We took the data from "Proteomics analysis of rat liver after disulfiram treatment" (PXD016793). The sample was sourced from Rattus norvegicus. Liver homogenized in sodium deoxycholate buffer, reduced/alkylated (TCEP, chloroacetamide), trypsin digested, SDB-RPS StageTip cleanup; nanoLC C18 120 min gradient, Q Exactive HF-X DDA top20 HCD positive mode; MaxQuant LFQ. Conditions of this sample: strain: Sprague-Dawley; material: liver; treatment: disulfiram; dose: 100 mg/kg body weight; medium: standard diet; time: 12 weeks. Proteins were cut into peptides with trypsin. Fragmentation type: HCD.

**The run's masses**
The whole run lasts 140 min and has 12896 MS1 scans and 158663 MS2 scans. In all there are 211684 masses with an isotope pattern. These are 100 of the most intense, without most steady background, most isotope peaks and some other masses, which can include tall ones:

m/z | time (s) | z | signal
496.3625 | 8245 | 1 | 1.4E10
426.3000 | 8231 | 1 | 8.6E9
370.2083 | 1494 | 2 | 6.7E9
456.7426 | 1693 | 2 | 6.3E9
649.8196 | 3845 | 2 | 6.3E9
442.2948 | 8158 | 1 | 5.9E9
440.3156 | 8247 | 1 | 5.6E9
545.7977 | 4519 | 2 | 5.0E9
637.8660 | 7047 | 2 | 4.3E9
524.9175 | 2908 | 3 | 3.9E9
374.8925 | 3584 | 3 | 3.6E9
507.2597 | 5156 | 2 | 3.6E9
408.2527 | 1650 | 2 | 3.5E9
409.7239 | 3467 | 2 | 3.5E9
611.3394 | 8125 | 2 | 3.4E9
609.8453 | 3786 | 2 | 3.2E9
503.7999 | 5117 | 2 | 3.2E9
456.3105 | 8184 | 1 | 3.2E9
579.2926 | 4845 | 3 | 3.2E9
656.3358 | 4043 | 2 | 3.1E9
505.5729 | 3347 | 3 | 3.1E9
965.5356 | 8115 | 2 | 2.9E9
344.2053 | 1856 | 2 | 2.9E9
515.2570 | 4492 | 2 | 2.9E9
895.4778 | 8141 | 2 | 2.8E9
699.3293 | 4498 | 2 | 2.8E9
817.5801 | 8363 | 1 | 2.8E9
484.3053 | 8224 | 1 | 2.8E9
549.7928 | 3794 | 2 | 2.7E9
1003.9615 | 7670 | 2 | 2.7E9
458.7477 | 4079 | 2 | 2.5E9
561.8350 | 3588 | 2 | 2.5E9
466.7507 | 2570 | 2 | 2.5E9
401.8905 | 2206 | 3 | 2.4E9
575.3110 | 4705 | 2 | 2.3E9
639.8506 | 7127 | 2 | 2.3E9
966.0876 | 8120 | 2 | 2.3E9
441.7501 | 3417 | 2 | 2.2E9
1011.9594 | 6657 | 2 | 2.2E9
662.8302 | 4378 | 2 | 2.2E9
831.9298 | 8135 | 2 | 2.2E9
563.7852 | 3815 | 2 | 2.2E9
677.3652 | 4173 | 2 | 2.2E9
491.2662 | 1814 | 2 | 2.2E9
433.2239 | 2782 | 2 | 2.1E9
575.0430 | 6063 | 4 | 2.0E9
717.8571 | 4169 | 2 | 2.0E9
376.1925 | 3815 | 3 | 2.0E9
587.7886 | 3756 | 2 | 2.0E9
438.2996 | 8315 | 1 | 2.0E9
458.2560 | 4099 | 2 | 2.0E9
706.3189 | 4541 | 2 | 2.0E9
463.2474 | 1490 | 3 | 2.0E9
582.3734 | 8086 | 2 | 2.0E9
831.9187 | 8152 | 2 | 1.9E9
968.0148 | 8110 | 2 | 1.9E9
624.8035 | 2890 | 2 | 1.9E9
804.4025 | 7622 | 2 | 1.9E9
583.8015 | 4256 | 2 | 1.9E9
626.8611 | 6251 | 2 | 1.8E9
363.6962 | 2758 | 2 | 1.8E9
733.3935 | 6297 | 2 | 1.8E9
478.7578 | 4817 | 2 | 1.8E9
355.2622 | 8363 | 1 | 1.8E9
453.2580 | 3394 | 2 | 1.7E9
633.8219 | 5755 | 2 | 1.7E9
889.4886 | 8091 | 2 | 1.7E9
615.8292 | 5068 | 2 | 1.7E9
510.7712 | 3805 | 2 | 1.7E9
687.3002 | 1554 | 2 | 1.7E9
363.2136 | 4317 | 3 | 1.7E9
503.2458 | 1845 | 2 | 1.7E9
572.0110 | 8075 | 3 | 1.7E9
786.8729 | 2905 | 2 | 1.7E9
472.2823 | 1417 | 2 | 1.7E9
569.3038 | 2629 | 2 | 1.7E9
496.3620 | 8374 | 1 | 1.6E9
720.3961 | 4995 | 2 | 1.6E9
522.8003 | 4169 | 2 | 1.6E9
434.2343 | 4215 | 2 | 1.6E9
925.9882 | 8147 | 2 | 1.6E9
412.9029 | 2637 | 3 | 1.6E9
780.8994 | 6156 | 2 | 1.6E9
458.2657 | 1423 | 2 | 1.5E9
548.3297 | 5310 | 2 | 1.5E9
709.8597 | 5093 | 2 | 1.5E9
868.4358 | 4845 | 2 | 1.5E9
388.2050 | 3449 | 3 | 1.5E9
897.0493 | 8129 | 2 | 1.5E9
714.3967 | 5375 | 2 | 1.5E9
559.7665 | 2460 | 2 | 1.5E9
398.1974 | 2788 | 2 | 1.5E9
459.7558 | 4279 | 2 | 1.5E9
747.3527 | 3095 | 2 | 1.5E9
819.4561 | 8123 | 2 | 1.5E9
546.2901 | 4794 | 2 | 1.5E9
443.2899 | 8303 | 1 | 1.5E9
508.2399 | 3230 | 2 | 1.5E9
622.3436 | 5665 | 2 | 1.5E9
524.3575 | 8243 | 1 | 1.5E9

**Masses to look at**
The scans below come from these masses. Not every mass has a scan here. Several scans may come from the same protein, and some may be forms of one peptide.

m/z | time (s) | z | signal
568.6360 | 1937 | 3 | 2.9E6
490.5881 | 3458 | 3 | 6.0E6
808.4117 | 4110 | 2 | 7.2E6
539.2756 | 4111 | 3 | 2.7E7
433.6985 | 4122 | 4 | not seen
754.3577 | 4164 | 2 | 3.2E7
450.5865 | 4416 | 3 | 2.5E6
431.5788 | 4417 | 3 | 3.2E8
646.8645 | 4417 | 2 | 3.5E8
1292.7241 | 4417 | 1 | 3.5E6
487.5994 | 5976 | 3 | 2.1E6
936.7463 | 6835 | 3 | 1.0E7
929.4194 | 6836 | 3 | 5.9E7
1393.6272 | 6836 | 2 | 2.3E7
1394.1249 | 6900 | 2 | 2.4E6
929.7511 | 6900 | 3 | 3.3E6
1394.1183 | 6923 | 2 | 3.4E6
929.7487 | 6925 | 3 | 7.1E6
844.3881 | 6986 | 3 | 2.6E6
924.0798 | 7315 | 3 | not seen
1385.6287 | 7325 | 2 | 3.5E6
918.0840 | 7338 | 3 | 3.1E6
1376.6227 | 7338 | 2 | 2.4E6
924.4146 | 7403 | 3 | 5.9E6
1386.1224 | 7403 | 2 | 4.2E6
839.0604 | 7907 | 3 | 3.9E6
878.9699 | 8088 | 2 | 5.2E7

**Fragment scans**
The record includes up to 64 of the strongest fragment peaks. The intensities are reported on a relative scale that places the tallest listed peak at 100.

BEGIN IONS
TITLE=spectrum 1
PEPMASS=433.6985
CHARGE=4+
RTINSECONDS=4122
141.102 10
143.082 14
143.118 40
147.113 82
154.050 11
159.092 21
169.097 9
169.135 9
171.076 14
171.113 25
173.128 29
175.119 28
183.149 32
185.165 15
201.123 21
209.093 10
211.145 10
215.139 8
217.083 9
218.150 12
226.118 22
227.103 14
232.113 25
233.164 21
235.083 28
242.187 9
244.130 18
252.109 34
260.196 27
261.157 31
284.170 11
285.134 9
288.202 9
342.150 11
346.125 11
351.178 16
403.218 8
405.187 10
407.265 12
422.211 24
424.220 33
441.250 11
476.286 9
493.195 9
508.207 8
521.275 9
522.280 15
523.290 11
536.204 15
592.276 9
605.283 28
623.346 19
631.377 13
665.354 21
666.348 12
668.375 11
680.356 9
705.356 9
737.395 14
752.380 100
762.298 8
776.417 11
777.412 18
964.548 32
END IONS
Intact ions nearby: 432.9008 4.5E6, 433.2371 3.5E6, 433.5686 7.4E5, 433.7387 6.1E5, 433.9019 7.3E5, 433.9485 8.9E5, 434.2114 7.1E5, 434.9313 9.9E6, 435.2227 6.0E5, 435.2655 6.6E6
Rank 1: M[Oxidation]NHHPEWFNVYNK
Match probability: 99%
From: 4a-hydroxytetrahydrobiopterin dehydratase (rCG_24178, A6KAP8)
Interpreted peaks:
147.11 y1
424.22 y3
261.16 y2
159.09 immonium W
244.13 y2-NH3
536.20 b4
523.29 y4
762.30 b6
508.21 a4

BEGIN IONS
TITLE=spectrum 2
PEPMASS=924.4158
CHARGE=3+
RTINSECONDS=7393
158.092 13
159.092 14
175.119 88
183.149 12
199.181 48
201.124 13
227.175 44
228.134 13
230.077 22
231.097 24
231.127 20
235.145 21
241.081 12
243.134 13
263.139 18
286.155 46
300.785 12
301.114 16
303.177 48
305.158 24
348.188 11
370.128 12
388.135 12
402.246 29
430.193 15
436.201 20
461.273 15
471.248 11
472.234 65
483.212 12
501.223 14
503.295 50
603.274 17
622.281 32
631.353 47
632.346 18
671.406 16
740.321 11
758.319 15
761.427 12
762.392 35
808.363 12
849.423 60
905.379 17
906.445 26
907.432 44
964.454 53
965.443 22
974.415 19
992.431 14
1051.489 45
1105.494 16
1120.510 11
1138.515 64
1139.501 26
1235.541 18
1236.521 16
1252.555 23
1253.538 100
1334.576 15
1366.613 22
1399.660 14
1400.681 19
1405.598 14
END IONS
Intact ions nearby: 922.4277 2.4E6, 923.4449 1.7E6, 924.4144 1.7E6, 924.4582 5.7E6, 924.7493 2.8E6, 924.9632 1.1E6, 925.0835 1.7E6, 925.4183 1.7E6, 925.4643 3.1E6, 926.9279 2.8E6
Rank 1: LLEDGDDFSLNDALDSSN[Deamidated]SMQTVQR
Match probability: 99%
From: Keratin, type I cytoskeletal 18 (Krt18, Q5BJY9) (or a close relative)
Interpreted peaks:
1253.54 y11
175.12 y1
1138.52 y10
849.42 y7
964.45 y8
503.30 y4
199.18 a2
303.18 y2
631.35 y5
286.16 y2-NH3
1051.49 y9
227.18 b2
762.39 y6
402.25 y3
230.08 internal-ND
1366.61 y12
974.42 b9-H2O
1235.54 y11-H2O
905.38 b8
1105.49 b10
301.11 internal-NDA
1236.52 y11-NH3
1334.58 b12
430.19 internal-SLND
758.32 b7
992.43 b9
1405.60 b13
243.13 internal-LE
201.12 internal-SL
228.13 internal-LN
158.09 y1-NH3
1120.51 y10-H2O
471.25 b4

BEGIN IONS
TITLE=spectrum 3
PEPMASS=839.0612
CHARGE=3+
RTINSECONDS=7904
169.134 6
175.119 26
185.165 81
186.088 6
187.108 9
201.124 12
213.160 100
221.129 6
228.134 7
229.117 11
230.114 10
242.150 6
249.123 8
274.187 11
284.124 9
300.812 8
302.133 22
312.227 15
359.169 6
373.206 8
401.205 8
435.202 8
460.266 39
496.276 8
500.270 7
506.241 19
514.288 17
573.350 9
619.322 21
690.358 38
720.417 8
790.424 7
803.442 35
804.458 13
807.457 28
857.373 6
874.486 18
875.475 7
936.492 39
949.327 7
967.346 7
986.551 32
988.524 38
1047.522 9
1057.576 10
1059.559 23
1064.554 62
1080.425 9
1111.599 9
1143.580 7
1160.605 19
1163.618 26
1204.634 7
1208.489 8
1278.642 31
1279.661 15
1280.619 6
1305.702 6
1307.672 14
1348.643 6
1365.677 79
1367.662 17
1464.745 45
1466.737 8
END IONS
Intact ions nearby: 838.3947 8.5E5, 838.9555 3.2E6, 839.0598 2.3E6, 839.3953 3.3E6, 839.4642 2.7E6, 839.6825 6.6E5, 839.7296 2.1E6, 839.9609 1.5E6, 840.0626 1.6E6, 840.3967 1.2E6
Rank 1: EGM[Oxidation]TKDEC[Carbamidomethyl]LQFTANALALAMER
Match probability: 99%
From: Proteasome subunit beta type-6 (Psmb6, P28073)
Interpreted peaks:
690.36 y6
988.52 y9
803.44 y7
175.12 y1
1059.56 y10
619.32 y5
1160.61 y11
506.24 y4
874.49 y8
1307.67 y12
1080.43 b9
1208.49 b10
435.20 y3
1143.58 y11-NH3
949.33 b8-H2O
967.35 b8
Probably co-isolated: VIVSDVQESFIWVR/2 at m/z 838.96, with b2 213.16, y2 274.19, b3 312.23, y3 460.27, b5 514.29, y4 573.35, y5 720.42, y7 936.49, y8 1064.55, y9 1163.62, y10 1278.64, y11 1365.68, y12 1464.75

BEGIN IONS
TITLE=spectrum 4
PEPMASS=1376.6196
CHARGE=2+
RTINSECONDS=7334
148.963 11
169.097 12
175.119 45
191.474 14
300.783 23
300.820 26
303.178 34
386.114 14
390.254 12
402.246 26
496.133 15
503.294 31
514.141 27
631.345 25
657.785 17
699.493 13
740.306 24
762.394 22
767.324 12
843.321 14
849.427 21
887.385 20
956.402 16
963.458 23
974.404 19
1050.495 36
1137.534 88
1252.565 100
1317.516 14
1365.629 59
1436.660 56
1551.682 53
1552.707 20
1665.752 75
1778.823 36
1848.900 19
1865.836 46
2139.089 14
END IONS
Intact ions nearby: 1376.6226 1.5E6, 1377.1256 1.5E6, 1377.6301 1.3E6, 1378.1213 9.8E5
Rank 1: LLEDGDD[Dehydrated]FSLNDALDSSNSMQTVQR
Match probability: 25%
Runners-up: LLED[Dehydrated]GDDFSLNDALDSSNSMQTVQR (prob. 25%); LLEDGD[Dehydrated]DFSLNDALDSSNSMQTVQR (prob. 25%); LLE[Dehydrated]DGDDFSLNDALDSSNSMQTVQR (prob. 10%)
From: Keratin, type I cytoskeletal 18 (Krt18, Q5BJY9) (or a close relative)
Interpreted peaks under the best match:
1252.57 y11
1137.53 y10
1665.75 y15
1365.63 y12
1436.66 y13
1551.68 y14
1865.84 y17
175.12 y1
1050.50 y9
1778.82 y16
303.18 y2
503.29 y4
402.25 y3
631.35 y5
740.31 b7
963.46 y8
762.39 y6
849.43 y7
887.39 b8
974.40 b9
956.40 b9-H2O

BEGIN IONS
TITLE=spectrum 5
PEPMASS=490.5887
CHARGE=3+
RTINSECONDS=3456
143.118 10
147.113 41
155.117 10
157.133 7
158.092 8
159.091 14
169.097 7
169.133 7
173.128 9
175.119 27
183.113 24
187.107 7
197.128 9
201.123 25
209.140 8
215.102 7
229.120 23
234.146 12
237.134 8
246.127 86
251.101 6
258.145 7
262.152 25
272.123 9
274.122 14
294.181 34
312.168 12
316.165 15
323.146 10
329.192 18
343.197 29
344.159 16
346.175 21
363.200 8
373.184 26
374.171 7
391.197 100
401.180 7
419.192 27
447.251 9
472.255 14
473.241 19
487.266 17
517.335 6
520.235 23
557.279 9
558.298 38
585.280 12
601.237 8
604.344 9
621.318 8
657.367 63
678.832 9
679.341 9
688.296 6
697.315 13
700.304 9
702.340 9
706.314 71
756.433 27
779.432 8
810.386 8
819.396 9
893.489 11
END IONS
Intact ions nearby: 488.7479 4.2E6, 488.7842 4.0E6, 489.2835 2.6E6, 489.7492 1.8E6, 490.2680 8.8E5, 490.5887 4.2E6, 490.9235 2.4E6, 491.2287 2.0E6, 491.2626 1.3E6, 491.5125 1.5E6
Rank 1: LDYGQHVVAGTPGR
Match probability: 99%
From: Eukaryotic initiation factor 4A-III (Eif4a3, Q3B8Q2)
Interpreted peaks:
657.37 y7
558.30 y6
756.43 y8
175.12 y1
201.12 a2
229.12 b2
329.19 y3
487.27 y5
312.17 y3-NH3
893.49 y9
323.15 internal-GQH
678.83 y13++
447.25 y9++
621.32 y12++
158.09 y1-NH3
374.17 b3-H2O

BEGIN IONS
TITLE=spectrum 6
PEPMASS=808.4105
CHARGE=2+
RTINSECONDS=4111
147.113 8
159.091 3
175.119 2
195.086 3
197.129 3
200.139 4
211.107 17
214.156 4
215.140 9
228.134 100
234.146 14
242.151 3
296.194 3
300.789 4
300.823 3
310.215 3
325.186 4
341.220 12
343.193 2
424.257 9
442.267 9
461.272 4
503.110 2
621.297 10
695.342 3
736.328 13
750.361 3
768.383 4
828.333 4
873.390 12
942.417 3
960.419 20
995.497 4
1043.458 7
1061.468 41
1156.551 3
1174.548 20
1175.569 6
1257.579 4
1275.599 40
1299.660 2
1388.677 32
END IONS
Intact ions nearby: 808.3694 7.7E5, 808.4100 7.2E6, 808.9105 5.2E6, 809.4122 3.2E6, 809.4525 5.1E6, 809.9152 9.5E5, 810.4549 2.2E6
Rank 1: VQITLTSHDC[Carbamidomethyl]GGLSK
Match probability: 99%
From: 4a-hydroxytetrahydrobiopterin dehydratase (rCG_24178, A6KAP8)
Interpreted peaks:
228.13 b2
1061.47 y10
1275.60 y12
1388.68 y13
1174.55 y11
960.42 y9
211.11 b2-NH3
234.15 y2
736.33 y7
873.39 y8
341.22 b3
621.30 y6
442.27 b4
424.26 b4-H2O
215.14 internal-IT
147.11 y1
1043.46 y10-H2O
1257.58 y12-H2O
200.14 a2
214.16 internal-QI-CO
461.27 y5
942.42 y9-H2O
197.13 internal-IT-H2O
750.36 y14-NH3++
1156.55 y11-H2O
242.15 internal-QI

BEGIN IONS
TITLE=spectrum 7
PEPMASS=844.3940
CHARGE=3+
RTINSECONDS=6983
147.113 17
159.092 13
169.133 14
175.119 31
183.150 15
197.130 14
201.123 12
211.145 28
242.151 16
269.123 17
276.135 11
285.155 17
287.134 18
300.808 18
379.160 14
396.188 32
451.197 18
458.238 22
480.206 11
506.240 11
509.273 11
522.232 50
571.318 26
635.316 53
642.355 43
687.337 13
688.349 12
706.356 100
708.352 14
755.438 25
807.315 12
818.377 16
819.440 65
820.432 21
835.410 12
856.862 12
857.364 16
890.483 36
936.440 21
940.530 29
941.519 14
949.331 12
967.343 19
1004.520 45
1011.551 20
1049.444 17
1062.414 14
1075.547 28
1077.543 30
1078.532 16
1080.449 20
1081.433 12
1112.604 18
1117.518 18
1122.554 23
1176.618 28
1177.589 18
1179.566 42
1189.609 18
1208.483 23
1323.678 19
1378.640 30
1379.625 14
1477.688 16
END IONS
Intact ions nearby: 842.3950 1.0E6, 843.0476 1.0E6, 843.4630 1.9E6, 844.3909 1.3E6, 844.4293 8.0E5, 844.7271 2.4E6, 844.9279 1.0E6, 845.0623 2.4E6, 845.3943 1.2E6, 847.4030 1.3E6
Relative to scan 3, the neutral mass is about 16.00 Da heavier. Recurring here: scan 3's b8, b9, b10 and y1. Shifted by that mass: scan 3's y3 to 451.20, y4 to 522.23, y5 to 635.32, y6 to 706.36, y7 to 819.44.
Rank 1: EGM[Oxidation]TKDEC[Carbamidomethyl]LQFTANALALAM[Oxidation]ER
Match probability: 99%
From: Proteasome subunit beta type-6 (Psmb6, P28073)
Interpreted peaks:
706.36 y6
819.44 y7
635.32 y5
522.23 y4
1004.52 y9
642.36 y6-CH4SO
890.48 y8
175.12 y1
1075.55 y10
1176.62 y11
571.32 y5-CH4SO
755.44 y7-CH4SO
1208.48 b10
458.24 y4-CH4SO
1011.55 y10-CH4SO
1080.45 b9
967.34 b8
1323.68 y12
451.20 y3
1112.60 y11-CH4SO
287.13 y2-NH3
242.15 internal-LQ
857.36 b15++ isotope
1062.41 b9-H2O
949.33 b8-H2O
688.35 y6-H2O
856.86 b15++
807.32 b7
276.14 internal-QF

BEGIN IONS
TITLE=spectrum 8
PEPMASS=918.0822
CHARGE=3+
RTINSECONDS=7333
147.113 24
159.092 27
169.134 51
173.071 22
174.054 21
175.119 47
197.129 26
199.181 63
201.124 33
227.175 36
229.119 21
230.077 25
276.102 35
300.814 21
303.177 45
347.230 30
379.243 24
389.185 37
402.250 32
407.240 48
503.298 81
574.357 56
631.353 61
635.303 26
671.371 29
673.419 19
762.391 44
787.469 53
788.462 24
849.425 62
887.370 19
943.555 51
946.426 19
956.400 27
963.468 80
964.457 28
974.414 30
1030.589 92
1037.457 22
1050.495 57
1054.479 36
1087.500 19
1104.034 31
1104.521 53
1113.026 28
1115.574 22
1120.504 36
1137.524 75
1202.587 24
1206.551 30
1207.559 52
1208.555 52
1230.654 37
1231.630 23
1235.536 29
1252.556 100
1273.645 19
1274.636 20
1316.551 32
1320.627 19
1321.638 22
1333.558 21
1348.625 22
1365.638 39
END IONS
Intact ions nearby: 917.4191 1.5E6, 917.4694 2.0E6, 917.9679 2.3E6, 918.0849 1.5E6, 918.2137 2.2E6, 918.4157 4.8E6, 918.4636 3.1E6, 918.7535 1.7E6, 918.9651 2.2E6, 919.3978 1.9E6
Rank 1: LLED[Dehydrated]GDDFSLNDALDSSNSMQTVQR
Match probability: 25%
Runners-up: LLEDGD[Dehydrated]DFSLNDALDSSNSMQTVQR (prob. 25%); LLEDGDD[Dehydrated]FSLNDALDSSNSMQTVQR (prob. 25%); LLE[Dehydrated]DGDDFSLNDALDSSNSMQTVQR (prob. 10%)
From: Keratin, type I cytoskeletal 18 (Krt18, Q5BJY9) (or a close relative)
Interpreted peaks under the best match:
1252.56 y11
503.30 y4
963.47 y8
1137.52 y10
199.18 a2
849.43 y7
631.35 y5
1050.50 y9
175.12 y1
303.18 y2
762.39 y6
1365.64 y12
227.18 b2
1120.50 y10-NH3
201.12 internal-SL
402.25 y3
1316.55 b12
974.41 b9
1235.54 y11-NH3
956.40 b9-H2O
230.08 internal-ND
1348.63 y12-NH3
229.12 internal-LD
1087.50 b10
946.43 y8-NH3
887.37 b8

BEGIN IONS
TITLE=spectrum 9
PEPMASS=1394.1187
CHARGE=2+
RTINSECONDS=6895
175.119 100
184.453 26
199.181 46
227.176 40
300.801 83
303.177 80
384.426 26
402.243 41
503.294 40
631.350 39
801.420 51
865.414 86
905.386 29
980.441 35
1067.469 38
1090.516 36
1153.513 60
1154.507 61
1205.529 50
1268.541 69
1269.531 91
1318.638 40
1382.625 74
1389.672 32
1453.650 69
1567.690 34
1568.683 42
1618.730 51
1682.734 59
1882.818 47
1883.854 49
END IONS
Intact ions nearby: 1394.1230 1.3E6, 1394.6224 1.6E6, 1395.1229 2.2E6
Against scan 2, the neutral mass is about 16.00 Da heavier. The peaks in common include scan 2's b2, b8, y1, y2, y3, y4 and y5. Shifted by that mass: that scan's y7 to 865.41, y8 to 980.44, y9 to 1067.47, y10 to 1154.51, y11 to 1269.53.
Rank 1: LLEDGDDFSLNDALDSSN[Deamidated]SM[Oxidation]QTVQR
Match probability: 98%
From: Keratin, type I cytoskeletal 18 (Krt18, Q5BJY9) (or a close relative)
Interpreted peaks:
175.12 y1
1269.53 y11
865.41 y7
303.18 y2
1382.63 y12
1453.65 y13
1154.51 y10
1682.73 y15
801.42 y7-CH4SO
1618.73 y15-CH4SO
1205.53 y11-CH4SO
1882.82 y17
199.18 a2
1568.68 y14
402.24 y3
503.29 y4
227.18 b2
631.35 y5
1067.47 y9
1090.52 y10-CH4SO
980.44 y8
905.39 b8

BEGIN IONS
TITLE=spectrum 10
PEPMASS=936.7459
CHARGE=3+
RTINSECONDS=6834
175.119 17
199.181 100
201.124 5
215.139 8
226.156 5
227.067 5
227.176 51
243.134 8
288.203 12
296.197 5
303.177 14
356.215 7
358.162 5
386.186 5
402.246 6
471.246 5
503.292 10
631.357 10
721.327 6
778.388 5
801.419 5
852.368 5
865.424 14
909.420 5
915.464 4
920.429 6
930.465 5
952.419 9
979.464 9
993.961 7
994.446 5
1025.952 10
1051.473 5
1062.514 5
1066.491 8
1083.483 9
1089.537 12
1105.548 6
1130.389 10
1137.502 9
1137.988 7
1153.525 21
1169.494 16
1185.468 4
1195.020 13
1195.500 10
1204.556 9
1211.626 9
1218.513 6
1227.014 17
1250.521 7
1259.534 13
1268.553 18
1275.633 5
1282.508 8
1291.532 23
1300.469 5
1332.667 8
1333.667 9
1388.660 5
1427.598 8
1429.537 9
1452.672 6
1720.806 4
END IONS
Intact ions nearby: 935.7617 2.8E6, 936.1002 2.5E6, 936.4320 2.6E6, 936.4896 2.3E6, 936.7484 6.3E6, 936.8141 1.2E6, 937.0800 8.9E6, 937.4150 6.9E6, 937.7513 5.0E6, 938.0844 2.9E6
Compared with scan 9, this peptide measures about 20.99 Da heavier. Recurring here: scan 9's b2, y1, y2, y3, y4, y5 and y7.
Rank 1: LLEDGDDFSLNDALDSSNSM[Oxidation]QTVQR plus a sodium ion in place of a proton (+21.982 Da), site not determined
Match probability: 90%
From: Keratin, type I cytoskeletal 18 (Krt18, Q5BJY9) (or a close relative)
Interpreted peaks:
199.18 a2
227.18 b2
1291.53 y23++
1153.53 y10
1268.55 y11
1227.01 y22++
175.12 y1
1169.49 y21++
303.18 y2
865.42 y7
1259.53 y23-CH4SO++
631.36 y5
1025.95 y18++
503.29 y4
1204.56 y11-CH4SO
952.42 y17++
979.46 y8
1083.48 y19++
1137.50 y21-CH4SO++
215.14 internal-LE-CO
1427.60 b13
1282.51 y23-H2O++
1066.49 y9
243.13 internal-LE
356.22 b3
993.96 y18-CH4SO++
1452.67 y13
920.43 y17-CH4SO++
1218.51 y22-NH3++
402.25 y3
358.16 internal-LED
1051.47 y19-CH4SO++
801.42 y7-CH4SO
852.37 y15++
471.25 b4
778.39 y6
201.12 internal-SL
915.46 y8-CH4SO

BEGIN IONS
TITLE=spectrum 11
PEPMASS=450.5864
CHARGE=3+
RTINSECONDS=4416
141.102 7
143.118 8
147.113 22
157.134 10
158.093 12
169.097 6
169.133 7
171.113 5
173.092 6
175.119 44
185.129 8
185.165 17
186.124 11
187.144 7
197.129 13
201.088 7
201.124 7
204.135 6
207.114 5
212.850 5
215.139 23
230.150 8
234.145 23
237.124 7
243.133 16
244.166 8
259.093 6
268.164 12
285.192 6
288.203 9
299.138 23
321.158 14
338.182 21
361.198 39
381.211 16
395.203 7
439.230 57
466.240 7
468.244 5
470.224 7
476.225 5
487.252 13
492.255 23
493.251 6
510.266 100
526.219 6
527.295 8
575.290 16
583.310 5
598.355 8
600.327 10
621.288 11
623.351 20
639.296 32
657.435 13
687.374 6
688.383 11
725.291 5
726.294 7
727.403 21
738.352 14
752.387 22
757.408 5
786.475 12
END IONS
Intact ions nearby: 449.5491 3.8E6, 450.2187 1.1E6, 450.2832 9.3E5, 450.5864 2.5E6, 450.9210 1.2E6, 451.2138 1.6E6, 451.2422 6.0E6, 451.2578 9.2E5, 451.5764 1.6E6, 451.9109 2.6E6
Rank 1: VK[Carbamidomethyl]LEAEIATYR
Match probability: 45%
Runners-up: [Carbamidomethyl]-VKLEAEIATYR (prob. 30%)
From: Keratin, type I cytoskeletal 18 (Krt18, Q5BJY9) (or a close relative), if the peptide is right
Interpreted peaks under the best match:
510.27 y4
439.23 y3
175.12 y1
492.26 y4-H2O
752.39 y6
727.40 b6
338.18 y2
623.35 y5
321.16 y2-NH3
158.09 y1-NH3
268.16 b2-NH3
598.36 b5
285.19 b2

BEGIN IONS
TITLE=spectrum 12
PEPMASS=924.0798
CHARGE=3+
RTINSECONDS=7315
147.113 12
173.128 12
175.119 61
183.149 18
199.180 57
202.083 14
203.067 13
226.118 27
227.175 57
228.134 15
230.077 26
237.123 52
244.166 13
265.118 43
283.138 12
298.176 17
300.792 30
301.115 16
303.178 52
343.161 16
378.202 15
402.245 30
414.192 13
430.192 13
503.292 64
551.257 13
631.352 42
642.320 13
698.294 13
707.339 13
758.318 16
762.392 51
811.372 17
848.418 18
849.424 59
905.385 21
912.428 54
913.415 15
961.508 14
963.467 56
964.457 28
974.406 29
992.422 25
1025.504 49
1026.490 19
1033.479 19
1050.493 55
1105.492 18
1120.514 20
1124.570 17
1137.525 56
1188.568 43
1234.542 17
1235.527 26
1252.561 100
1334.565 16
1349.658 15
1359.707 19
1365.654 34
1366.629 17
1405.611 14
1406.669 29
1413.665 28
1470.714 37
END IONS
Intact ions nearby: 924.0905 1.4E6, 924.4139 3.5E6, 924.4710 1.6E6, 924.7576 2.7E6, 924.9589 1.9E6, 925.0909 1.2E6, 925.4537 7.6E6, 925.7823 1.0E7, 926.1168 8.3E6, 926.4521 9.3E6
Relative to scan 2, the neutral mass is about 1.01 Da lighter. Recurring here: scan 2's b13, y1, y2, y3, y4, y5, y6 and y7. Shifted by that mass: scan 2's y8 to 963.47, y9 to 1050.49, y10 to 1137.53.
Rank 1: LLEDGDDFSLNDALDSSNSMQTVQR
Match probability: 90%
From: Keratin, type I cytoskeletal 18 (Krt18, Q5BJY9) (or a close relative)
Interpreted peaks:
1252.56 y11
503.29 y4
175.12 y1
849.42 y7
199.18 a2
227.18 b2
963.47 y8
1137.53 y10
1050.49 y9
303.18 y2
762.39 y6
631.35 y5
1365.65 y12
402.25 y3
974.41 b9-H2O
230.08 internal-ND
1235.53 y11-NH3
992.42 b9
905.39 b8
1120.51 y10-NH3
1033.48 y9-NH3
1105.49 b10
1234.54 y11-H2O
1334.57 b12
758.32 b7
301.12 internal-NDA
343.16 internal-LND
228.13 internal-LN
1405.61 b13
202.08 internal-SN
430.19 internal-SLND
203.07 internal-DS

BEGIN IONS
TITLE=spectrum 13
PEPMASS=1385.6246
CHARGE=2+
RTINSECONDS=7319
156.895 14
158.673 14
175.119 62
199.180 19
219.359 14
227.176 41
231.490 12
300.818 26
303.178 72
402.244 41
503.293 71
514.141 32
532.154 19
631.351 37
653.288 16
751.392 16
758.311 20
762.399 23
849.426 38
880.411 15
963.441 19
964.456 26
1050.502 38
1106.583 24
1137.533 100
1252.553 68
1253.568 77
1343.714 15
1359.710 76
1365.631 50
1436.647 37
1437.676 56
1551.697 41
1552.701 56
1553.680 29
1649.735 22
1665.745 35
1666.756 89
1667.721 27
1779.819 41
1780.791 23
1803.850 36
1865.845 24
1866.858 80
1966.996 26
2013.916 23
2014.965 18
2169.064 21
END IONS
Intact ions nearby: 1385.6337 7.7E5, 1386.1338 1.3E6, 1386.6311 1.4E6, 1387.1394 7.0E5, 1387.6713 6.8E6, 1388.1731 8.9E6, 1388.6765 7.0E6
Same neutral mass as scan 12, at another charge and at about the same time. Shared peaks include scan 12's y4, y5, y6, y7, y9, y10, y11 and y12.
Rank 1: LLEDGDDFSLNDALDSSNSMQTVQR
Match probability: 99%
From: Keratin, type I cytoskeletal 18 (Krt18, Q5BJY9) (or a close relative)
Interpreted peaks:
1137.53 y10
303.18 y2
503.29 y4
1252.55 y11
175.12 y1
1552.70 y14 isotope
1365.63 y12
1551.70 y14
402.24 y3
227.18 b2
849.43 y7
1050.50 y9
631.35 y5
1665.75 y15
1865.85 y17
762.40 y6
758.31 b7
199.18 a2

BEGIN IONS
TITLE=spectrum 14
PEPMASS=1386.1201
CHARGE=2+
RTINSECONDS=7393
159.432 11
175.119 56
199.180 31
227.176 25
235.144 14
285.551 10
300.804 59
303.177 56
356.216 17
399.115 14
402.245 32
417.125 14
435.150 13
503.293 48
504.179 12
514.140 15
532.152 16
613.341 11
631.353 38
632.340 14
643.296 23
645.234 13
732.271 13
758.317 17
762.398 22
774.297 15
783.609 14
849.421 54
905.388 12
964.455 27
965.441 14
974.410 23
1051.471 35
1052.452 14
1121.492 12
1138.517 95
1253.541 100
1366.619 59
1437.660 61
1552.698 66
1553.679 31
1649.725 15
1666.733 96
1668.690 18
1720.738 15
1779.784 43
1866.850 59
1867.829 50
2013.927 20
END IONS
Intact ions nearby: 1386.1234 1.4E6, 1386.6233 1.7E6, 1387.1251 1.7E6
Same neutral mass as scan 2, in a different charge state and at about the same time. Recurring here: that scan's y5, y6, y7, y8, y9, y10, y11 and y12.
Rank 1: LLEDGDDFSLNDALDSSN[Deamidated]SMQTVQR
Match probability: 99%
From: Keratin, type I cytoskeletal 18 (Krt18, Q5BJY9) (or a close relative)
Interpreted peaks:
1253.54 y11
1666.73 y15
1138.52 y10
1552.70 y14
1437.66 y13
1866.85 y17
1366.62 y12
303.18 y2
175.12 y1
849.42 y7
503.29 y4
1779.78 y16
631.35 y5
1051.47 y9
402.25 y3
199.18 a2
964.46 y8
227.18 b2
643.30 b6
974.41 b9-H2O
762.40 y6
2013.93 y18
356.22 b3
758.32 b7
1649.73 y15-NH3
1720.74 b16
417.13 internal-EDGD
435.15 internal-GDDF
1121.49 y10-NH3
905.39 b8
613.34 y5-H2O

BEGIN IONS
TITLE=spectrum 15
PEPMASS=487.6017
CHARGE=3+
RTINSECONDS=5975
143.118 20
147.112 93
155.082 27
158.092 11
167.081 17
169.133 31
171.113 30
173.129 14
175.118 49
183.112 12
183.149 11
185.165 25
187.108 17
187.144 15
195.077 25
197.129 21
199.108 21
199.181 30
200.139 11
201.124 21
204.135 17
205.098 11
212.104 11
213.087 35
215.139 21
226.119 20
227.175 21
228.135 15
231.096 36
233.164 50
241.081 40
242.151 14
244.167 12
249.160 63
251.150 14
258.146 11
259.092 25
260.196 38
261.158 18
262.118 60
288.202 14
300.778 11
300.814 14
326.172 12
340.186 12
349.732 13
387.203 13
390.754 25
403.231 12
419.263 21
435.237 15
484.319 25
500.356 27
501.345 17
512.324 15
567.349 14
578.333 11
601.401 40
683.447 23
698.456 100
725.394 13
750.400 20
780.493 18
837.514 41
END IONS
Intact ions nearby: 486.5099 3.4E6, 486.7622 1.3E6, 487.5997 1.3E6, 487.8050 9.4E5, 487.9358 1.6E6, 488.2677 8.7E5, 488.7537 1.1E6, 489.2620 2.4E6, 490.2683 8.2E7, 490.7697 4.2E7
Rank 1: unassigned

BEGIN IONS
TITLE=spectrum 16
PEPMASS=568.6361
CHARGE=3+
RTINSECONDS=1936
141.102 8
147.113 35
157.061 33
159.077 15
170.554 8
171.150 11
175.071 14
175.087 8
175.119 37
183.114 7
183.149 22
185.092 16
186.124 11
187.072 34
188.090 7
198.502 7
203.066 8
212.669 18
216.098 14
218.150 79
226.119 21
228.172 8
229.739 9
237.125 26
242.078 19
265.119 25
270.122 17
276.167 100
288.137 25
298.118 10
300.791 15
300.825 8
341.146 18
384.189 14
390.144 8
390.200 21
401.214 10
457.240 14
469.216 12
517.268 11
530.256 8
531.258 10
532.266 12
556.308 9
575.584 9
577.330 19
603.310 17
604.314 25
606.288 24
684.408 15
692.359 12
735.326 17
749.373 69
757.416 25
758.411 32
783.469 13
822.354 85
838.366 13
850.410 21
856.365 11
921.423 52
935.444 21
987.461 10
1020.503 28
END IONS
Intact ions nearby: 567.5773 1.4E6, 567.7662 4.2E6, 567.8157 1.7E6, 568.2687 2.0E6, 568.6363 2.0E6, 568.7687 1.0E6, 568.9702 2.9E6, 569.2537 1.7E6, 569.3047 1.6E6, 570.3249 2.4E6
Rank 1: K[Carbamidomethyl]VVDGKVVSETNDTR
Match probability: 60%
Runners-up: [Carbamidomethyl]-KVVDGKVVSETNDTR (prob. 10%)
From: Keratin, type I cytoskeletal 18 (Krt18, Q5BJY9) (or a close relative), if the peptide is right
Interpreted peaks under the best match:
276.17 y2
822.35 y7
921.42 y8
175.12 y1
1020.50 y9
606.29 y5
735.33 y6
603.31 y11++
684.41 b6
783.47 b7
556.31 b5

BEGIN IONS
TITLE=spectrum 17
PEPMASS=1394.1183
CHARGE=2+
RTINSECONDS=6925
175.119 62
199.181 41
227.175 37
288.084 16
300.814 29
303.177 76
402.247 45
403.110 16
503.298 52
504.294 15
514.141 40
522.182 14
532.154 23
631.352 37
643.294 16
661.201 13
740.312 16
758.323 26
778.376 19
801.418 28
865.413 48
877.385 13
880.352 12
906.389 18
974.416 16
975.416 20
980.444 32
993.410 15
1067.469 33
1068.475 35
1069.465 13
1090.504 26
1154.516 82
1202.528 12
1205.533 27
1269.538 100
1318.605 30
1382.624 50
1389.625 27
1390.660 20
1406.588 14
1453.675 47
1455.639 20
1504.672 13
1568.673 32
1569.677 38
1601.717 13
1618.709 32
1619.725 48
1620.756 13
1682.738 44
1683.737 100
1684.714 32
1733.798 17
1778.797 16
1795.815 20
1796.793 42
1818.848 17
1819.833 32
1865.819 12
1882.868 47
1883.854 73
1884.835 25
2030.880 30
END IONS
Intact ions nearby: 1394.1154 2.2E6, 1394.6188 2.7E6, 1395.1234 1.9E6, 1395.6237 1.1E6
The same precursor as scan 9. Recurring here: scan 9's y8, y9, y10, y11, y12, y13, y14 and y15.
Rank 1: LLEDGDDFSLNDALDSSN[Deamidated]SM[Oxidation]QTVQR
Match probability: 99%
From: Keratin, type I cytoskeletal 18 (Krt18, Q5BJY9) (or a close relative)
Interpreted peaks:
1269.54 y11
1154.52 y10
303.18 y2
175.12 y1
503.30 y4
1382.62 y12
865.41 y7
1882.87 y17
1453.68 y13
402.25 y3
1682.74 y15
199.18 a2
1569.68 y14 isotope
631.35 y5
227.18 b2
1068.48 y9 isotope
1067.47 y9
980.44 y8
1568.67 y14
801.42 y7-CH4SO
1205.53 y11-CH4SO
758.32 b7
1795.82 y16
778.38 y6
1818.85 y17-CH4SO
740.31 b7-H2O
1778.80 y16-NH3
288.08 internal-DGD
974.42 b9-H2O
403.11 internal-DGDD
643.29 b6
1202.53 b11-NH3
1865.82 y17-NH3

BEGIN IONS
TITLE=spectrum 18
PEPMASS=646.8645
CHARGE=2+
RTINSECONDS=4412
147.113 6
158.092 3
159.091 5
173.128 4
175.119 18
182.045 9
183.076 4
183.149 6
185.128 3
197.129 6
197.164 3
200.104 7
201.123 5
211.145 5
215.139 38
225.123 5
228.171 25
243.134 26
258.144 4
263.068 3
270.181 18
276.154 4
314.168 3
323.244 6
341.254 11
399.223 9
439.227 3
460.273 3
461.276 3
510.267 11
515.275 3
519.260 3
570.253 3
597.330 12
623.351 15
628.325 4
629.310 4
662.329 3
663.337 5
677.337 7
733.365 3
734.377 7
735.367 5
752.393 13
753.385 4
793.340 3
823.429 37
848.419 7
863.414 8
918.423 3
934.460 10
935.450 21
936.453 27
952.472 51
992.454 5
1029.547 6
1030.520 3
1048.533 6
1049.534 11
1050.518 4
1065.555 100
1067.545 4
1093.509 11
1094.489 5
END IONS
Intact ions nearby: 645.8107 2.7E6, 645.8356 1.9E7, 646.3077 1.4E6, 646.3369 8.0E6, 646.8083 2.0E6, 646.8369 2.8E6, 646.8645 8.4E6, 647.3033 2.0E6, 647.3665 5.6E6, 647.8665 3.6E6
Rank 1: VKLEAEIATYR
Match probability: 99%
From: Keratin, type I cytoskeletal 18 (Krt18, Q5BJY9) (or a close relative)
Interpreted peaks:
1065.56 y9
952.47 y8
215.14 internal-LE-CO
823.43 y7
243.13 internal-LE
228.17 b2
935.45 y8-NH3
175.12 y1
623.35 y5
752.39 y6
597.33 y10++
341.25 b3
510.27 y4
934.46 y8-H2O
734.38 y6-H2O
323.24 b3-H2O
1048.53 y9-NH3
225.12 internal-LE-H2O
211.15 b2-NH3
735.37 y6-NH3
439.23 y3
314.17 internal-LEA
158.09 y1-NH3
185.13 internal-IA

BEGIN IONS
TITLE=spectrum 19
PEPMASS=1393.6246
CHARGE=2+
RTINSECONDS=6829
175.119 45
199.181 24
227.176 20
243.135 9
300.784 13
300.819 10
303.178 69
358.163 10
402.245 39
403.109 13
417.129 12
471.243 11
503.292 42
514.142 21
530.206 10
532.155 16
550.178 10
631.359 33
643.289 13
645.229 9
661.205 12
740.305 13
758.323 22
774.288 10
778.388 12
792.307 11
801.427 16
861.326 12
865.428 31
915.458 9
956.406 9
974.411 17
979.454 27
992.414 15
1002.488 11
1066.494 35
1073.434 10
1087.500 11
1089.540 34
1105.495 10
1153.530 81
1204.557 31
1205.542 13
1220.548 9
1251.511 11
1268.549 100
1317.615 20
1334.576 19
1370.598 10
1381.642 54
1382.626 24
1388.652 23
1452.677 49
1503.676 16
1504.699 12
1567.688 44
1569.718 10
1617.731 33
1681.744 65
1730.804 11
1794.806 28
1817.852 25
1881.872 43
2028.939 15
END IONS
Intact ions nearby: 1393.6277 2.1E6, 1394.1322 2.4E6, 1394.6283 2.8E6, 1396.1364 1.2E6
Against scan 17, this peptide measures about 0.99 Da lighter. Shared peaks include that scan's b7, y1, y2, y3, y4, y5, y6 and y7. Shifted by that mass: that scan's y8 to 979.45, y9 to 1066.49, y10 to 1153.53, y11 to 1268.55, y12 to 1381.64.
Rank 1: LLEDGDDFSLNDALDSSNSM[Oxidation]QTVQR
Match probability: 99%
From: Keratin, type I cytoskeletal 18 (Krt18, Q5BJY9) (or a close relative)
Interpreted peaks:
1268.55 y11
1153.53 y10
303.18 y2
1681.74 y15
1381.64 y12
1452.68 y13
175.12 y1
1567.69 y14
1881.87 y17
503.29 y4
402.25 y3
1066.49 y9
631.36 y5
865.43 y7
1204.56 y11-CH4SO
1794.81 y16
979.45 y8
1817.85 y17-CH4SO
199.18 a2
758.32 b7
227.18 b2
1334.58 b12
974.41 b9-H2O
801.43 y7-CH4SO
992.41 b9
2028.94 y18
643.29 b6
740.31 b7-H2O
403.11 internal-DGDD
778.39 y6
1087.50 b10-H2O
471.24 b4
1251.51 y11-NH3
358.16 internal-LED
1105.50 b10
243.14 internal-LE

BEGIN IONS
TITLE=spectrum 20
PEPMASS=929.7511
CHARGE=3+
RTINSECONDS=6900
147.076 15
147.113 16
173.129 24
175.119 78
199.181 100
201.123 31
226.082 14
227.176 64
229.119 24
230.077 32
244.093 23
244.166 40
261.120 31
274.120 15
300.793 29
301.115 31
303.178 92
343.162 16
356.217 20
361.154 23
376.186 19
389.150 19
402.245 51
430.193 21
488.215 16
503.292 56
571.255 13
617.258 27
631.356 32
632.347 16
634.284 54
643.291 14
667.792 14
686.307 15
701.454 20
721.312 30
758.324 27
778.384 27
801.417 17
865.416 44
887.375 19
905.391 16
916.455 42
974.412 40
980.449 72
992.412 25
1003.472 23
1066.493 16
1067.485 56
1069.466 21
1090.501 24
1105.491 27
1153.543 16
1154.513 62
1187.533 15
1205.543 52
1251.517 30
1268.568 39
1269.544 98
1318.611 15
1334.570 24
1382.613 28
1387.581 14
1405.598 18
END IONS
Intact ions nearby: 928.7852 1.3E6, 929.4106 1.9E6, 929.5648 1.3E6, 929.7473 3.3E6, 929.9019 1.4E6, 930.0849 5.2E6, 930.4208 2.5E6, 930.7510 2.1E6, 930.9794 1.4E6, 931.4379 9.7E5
Same neutral mass as scan 9, at another charge and at about the same time. Shared peaks include that scan's y4, y5, y7, y8, y9, y10, y11 and y12.
Rank 1: LLEDGDDFSLNDALDSSN[Deamidated]SM[Oxidation]QTVQR
Match probability: 99%
From: Keratin, type I cytoskeletal 18 (Krt18, Q5BJY9) (or a close relative)
Interpreted peaks:
199.18 a2
1269.54 y11
303.18 y2
175.12 y1
980.45 y8
227.18 b2
1154.51 y10
1067.49 y9
503.29 y4
1205.54 y11-CH4SO
402.25 y3
865.42 y7
974.41 b9-H2O
631.36 y5
230.08 internal-ND
201.12 internal-SL
301.12 internal-NDA
1251.52 y11-H2O
1382.61 y12
758.32 b7
778.38 y6
1105.49 b10
992.41 b9
1334.57 b12
173.13 internal-SL-CO
229.12 internal-LD
1003.47 y9-CH4SO
430.19 internal-SLND
356.22 b3
887.38 b8-H2O
1405.60 b13
801.42 y7-CH4SO
343.16 internal-LND
905.39 b8
1387.58 b13-H2O
643.29 b6

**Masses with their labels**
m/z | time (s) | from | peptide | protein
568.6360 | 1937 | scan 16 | K[Carbamidomethyl]VVDGKVVSETNDTR (uncertain) | Krt18 (or a close relative), if the peptide is right
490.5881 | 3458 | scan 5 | LDYGQHVVAGTPGR | Eif4a3
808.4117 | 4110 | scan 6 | VQITLTSHDC[Carbamidomethyl]GGLSK | 4a-hydroxytetrahydrobiopterin dehydratase (A6KAP8)
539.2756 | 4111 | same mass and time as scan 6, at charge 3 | VQITLTSHDC[Carbamidomethyl]GGLSK | 4a-hydroxytetrahydrobiopterin dehydratase (A6KAP8)
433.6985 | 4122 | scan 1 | M[Oxidation]NHHPEWFNVYNK | 4a-hydroxytetrahydrobiopterin dehydratase (A6KAP8)
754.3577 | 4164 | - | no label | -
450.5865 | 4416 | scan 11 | VK[Carbamidomethyl]LEAEIATYR (only a guess) | Krt18 (or a close relative), if the peptide is right
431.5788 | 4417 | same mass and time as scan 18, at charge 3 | VKLEAEIATYR | Krt18 (or a close relative)
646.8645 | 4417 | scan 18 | VKLEAEIATYR | Krt18 (or a close relative)
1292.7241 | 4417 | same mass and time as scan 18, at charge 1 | VKLEAEIATYR | Krt18 (or a close relative)
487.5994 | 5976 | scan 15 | no label | -
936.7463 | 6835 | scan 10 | LLEDGDDFSLNDALDSSNSM[Oxidation]QTVQR and a sodium ion in place of a proton (+21.982 Da), position not fixed by the fragments | Krt18 (or a close relative)
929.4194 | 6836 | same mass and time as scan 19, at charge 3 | LLEDGDDFSLNDALDSSNSM[Oxidation]QTVQR | Krt18 (or a close relative)
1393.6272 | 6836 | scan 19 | LLEDGDDFSLNDALDSSNSM[Oxidation]QTVQR | Krt18 (or a close relative)
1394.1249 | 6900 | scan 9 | LLEDGDDFSLNDALDSSN[Deamidated]SM[Oxidation]QTVQR | Krt18 (or a close relative)
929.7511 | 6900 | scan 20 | LLEDGDDFSLNDALDSSN[Deamidated]SM[Oxidation]QTVQR | Krt18 (or a close relative)
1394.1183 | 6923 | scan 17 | LLEDGDDFSLNDALDSSN[Deamidated]SM[Oxidation]QTVQR | Krt18 (or a close relative)
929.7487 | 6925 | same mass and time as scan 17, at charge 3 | LLEDGDDFSLNDALDSSN[Deamidated]SM[Oxidation]QTVQR | Krt18 (or a close relative)
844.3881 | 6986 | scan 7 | EGM[Oxidation]TKDEC[Carbamidomethyl]LQFTANALALAM[Oxidation]ER | Psmb6
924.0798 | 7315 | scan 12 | LLEDGDDFSLNDALDSSNSMQTVQR | Krt18 (or a close relative)
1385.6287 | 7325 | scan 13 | LLEDGDDFSLNDALDSSNSMQTVQR | Krt18 (or a close relative)
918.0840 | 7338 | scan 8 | LLED[Dehydrated]GDDFSLNDALDSSNSMQTVQR (site uncertain) | Krt18 (or a close relative)
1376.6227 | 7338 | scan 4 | LLEDGDD[Dehydrated]FSLNDALDSSNSMQTVQR (site uncertain) | Krt18 (or a close relative)
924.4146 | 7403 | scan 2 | LLEDGDDFSLNDALDSSN[Deamidated]SMQTVQR | Krt18 (or a close relative)
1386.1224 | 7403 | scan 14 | LLEDGDDFSLNDALDSSN[Deamidated]SMQTVQR | Krt18 (or a close relative)
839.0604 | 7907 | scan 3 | EGM[Oxidation]TKDEC[Carbamidomethyl]LQFTANALALAMER | Psmb6
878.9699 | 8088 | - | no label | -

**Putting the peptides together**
- Scans 1 and 6: 2 peptides of 4a-hydroxytetrahydrobiopterin dehydratase (rCG_24178, A6KAP8). These scans cover residues 60-87 of its 103 residues.
- Scans 2, 4, 8, 9, 10, 12, 13, 14, 17, 18, 19 and 20: 2 peptides of Keratin, type I cytoskeletal 18 (Krt18, Q5BJY9). These scans cover residues 364-374 and 376-400 of its 423 residues. Scans 11 and 16 may belong here too.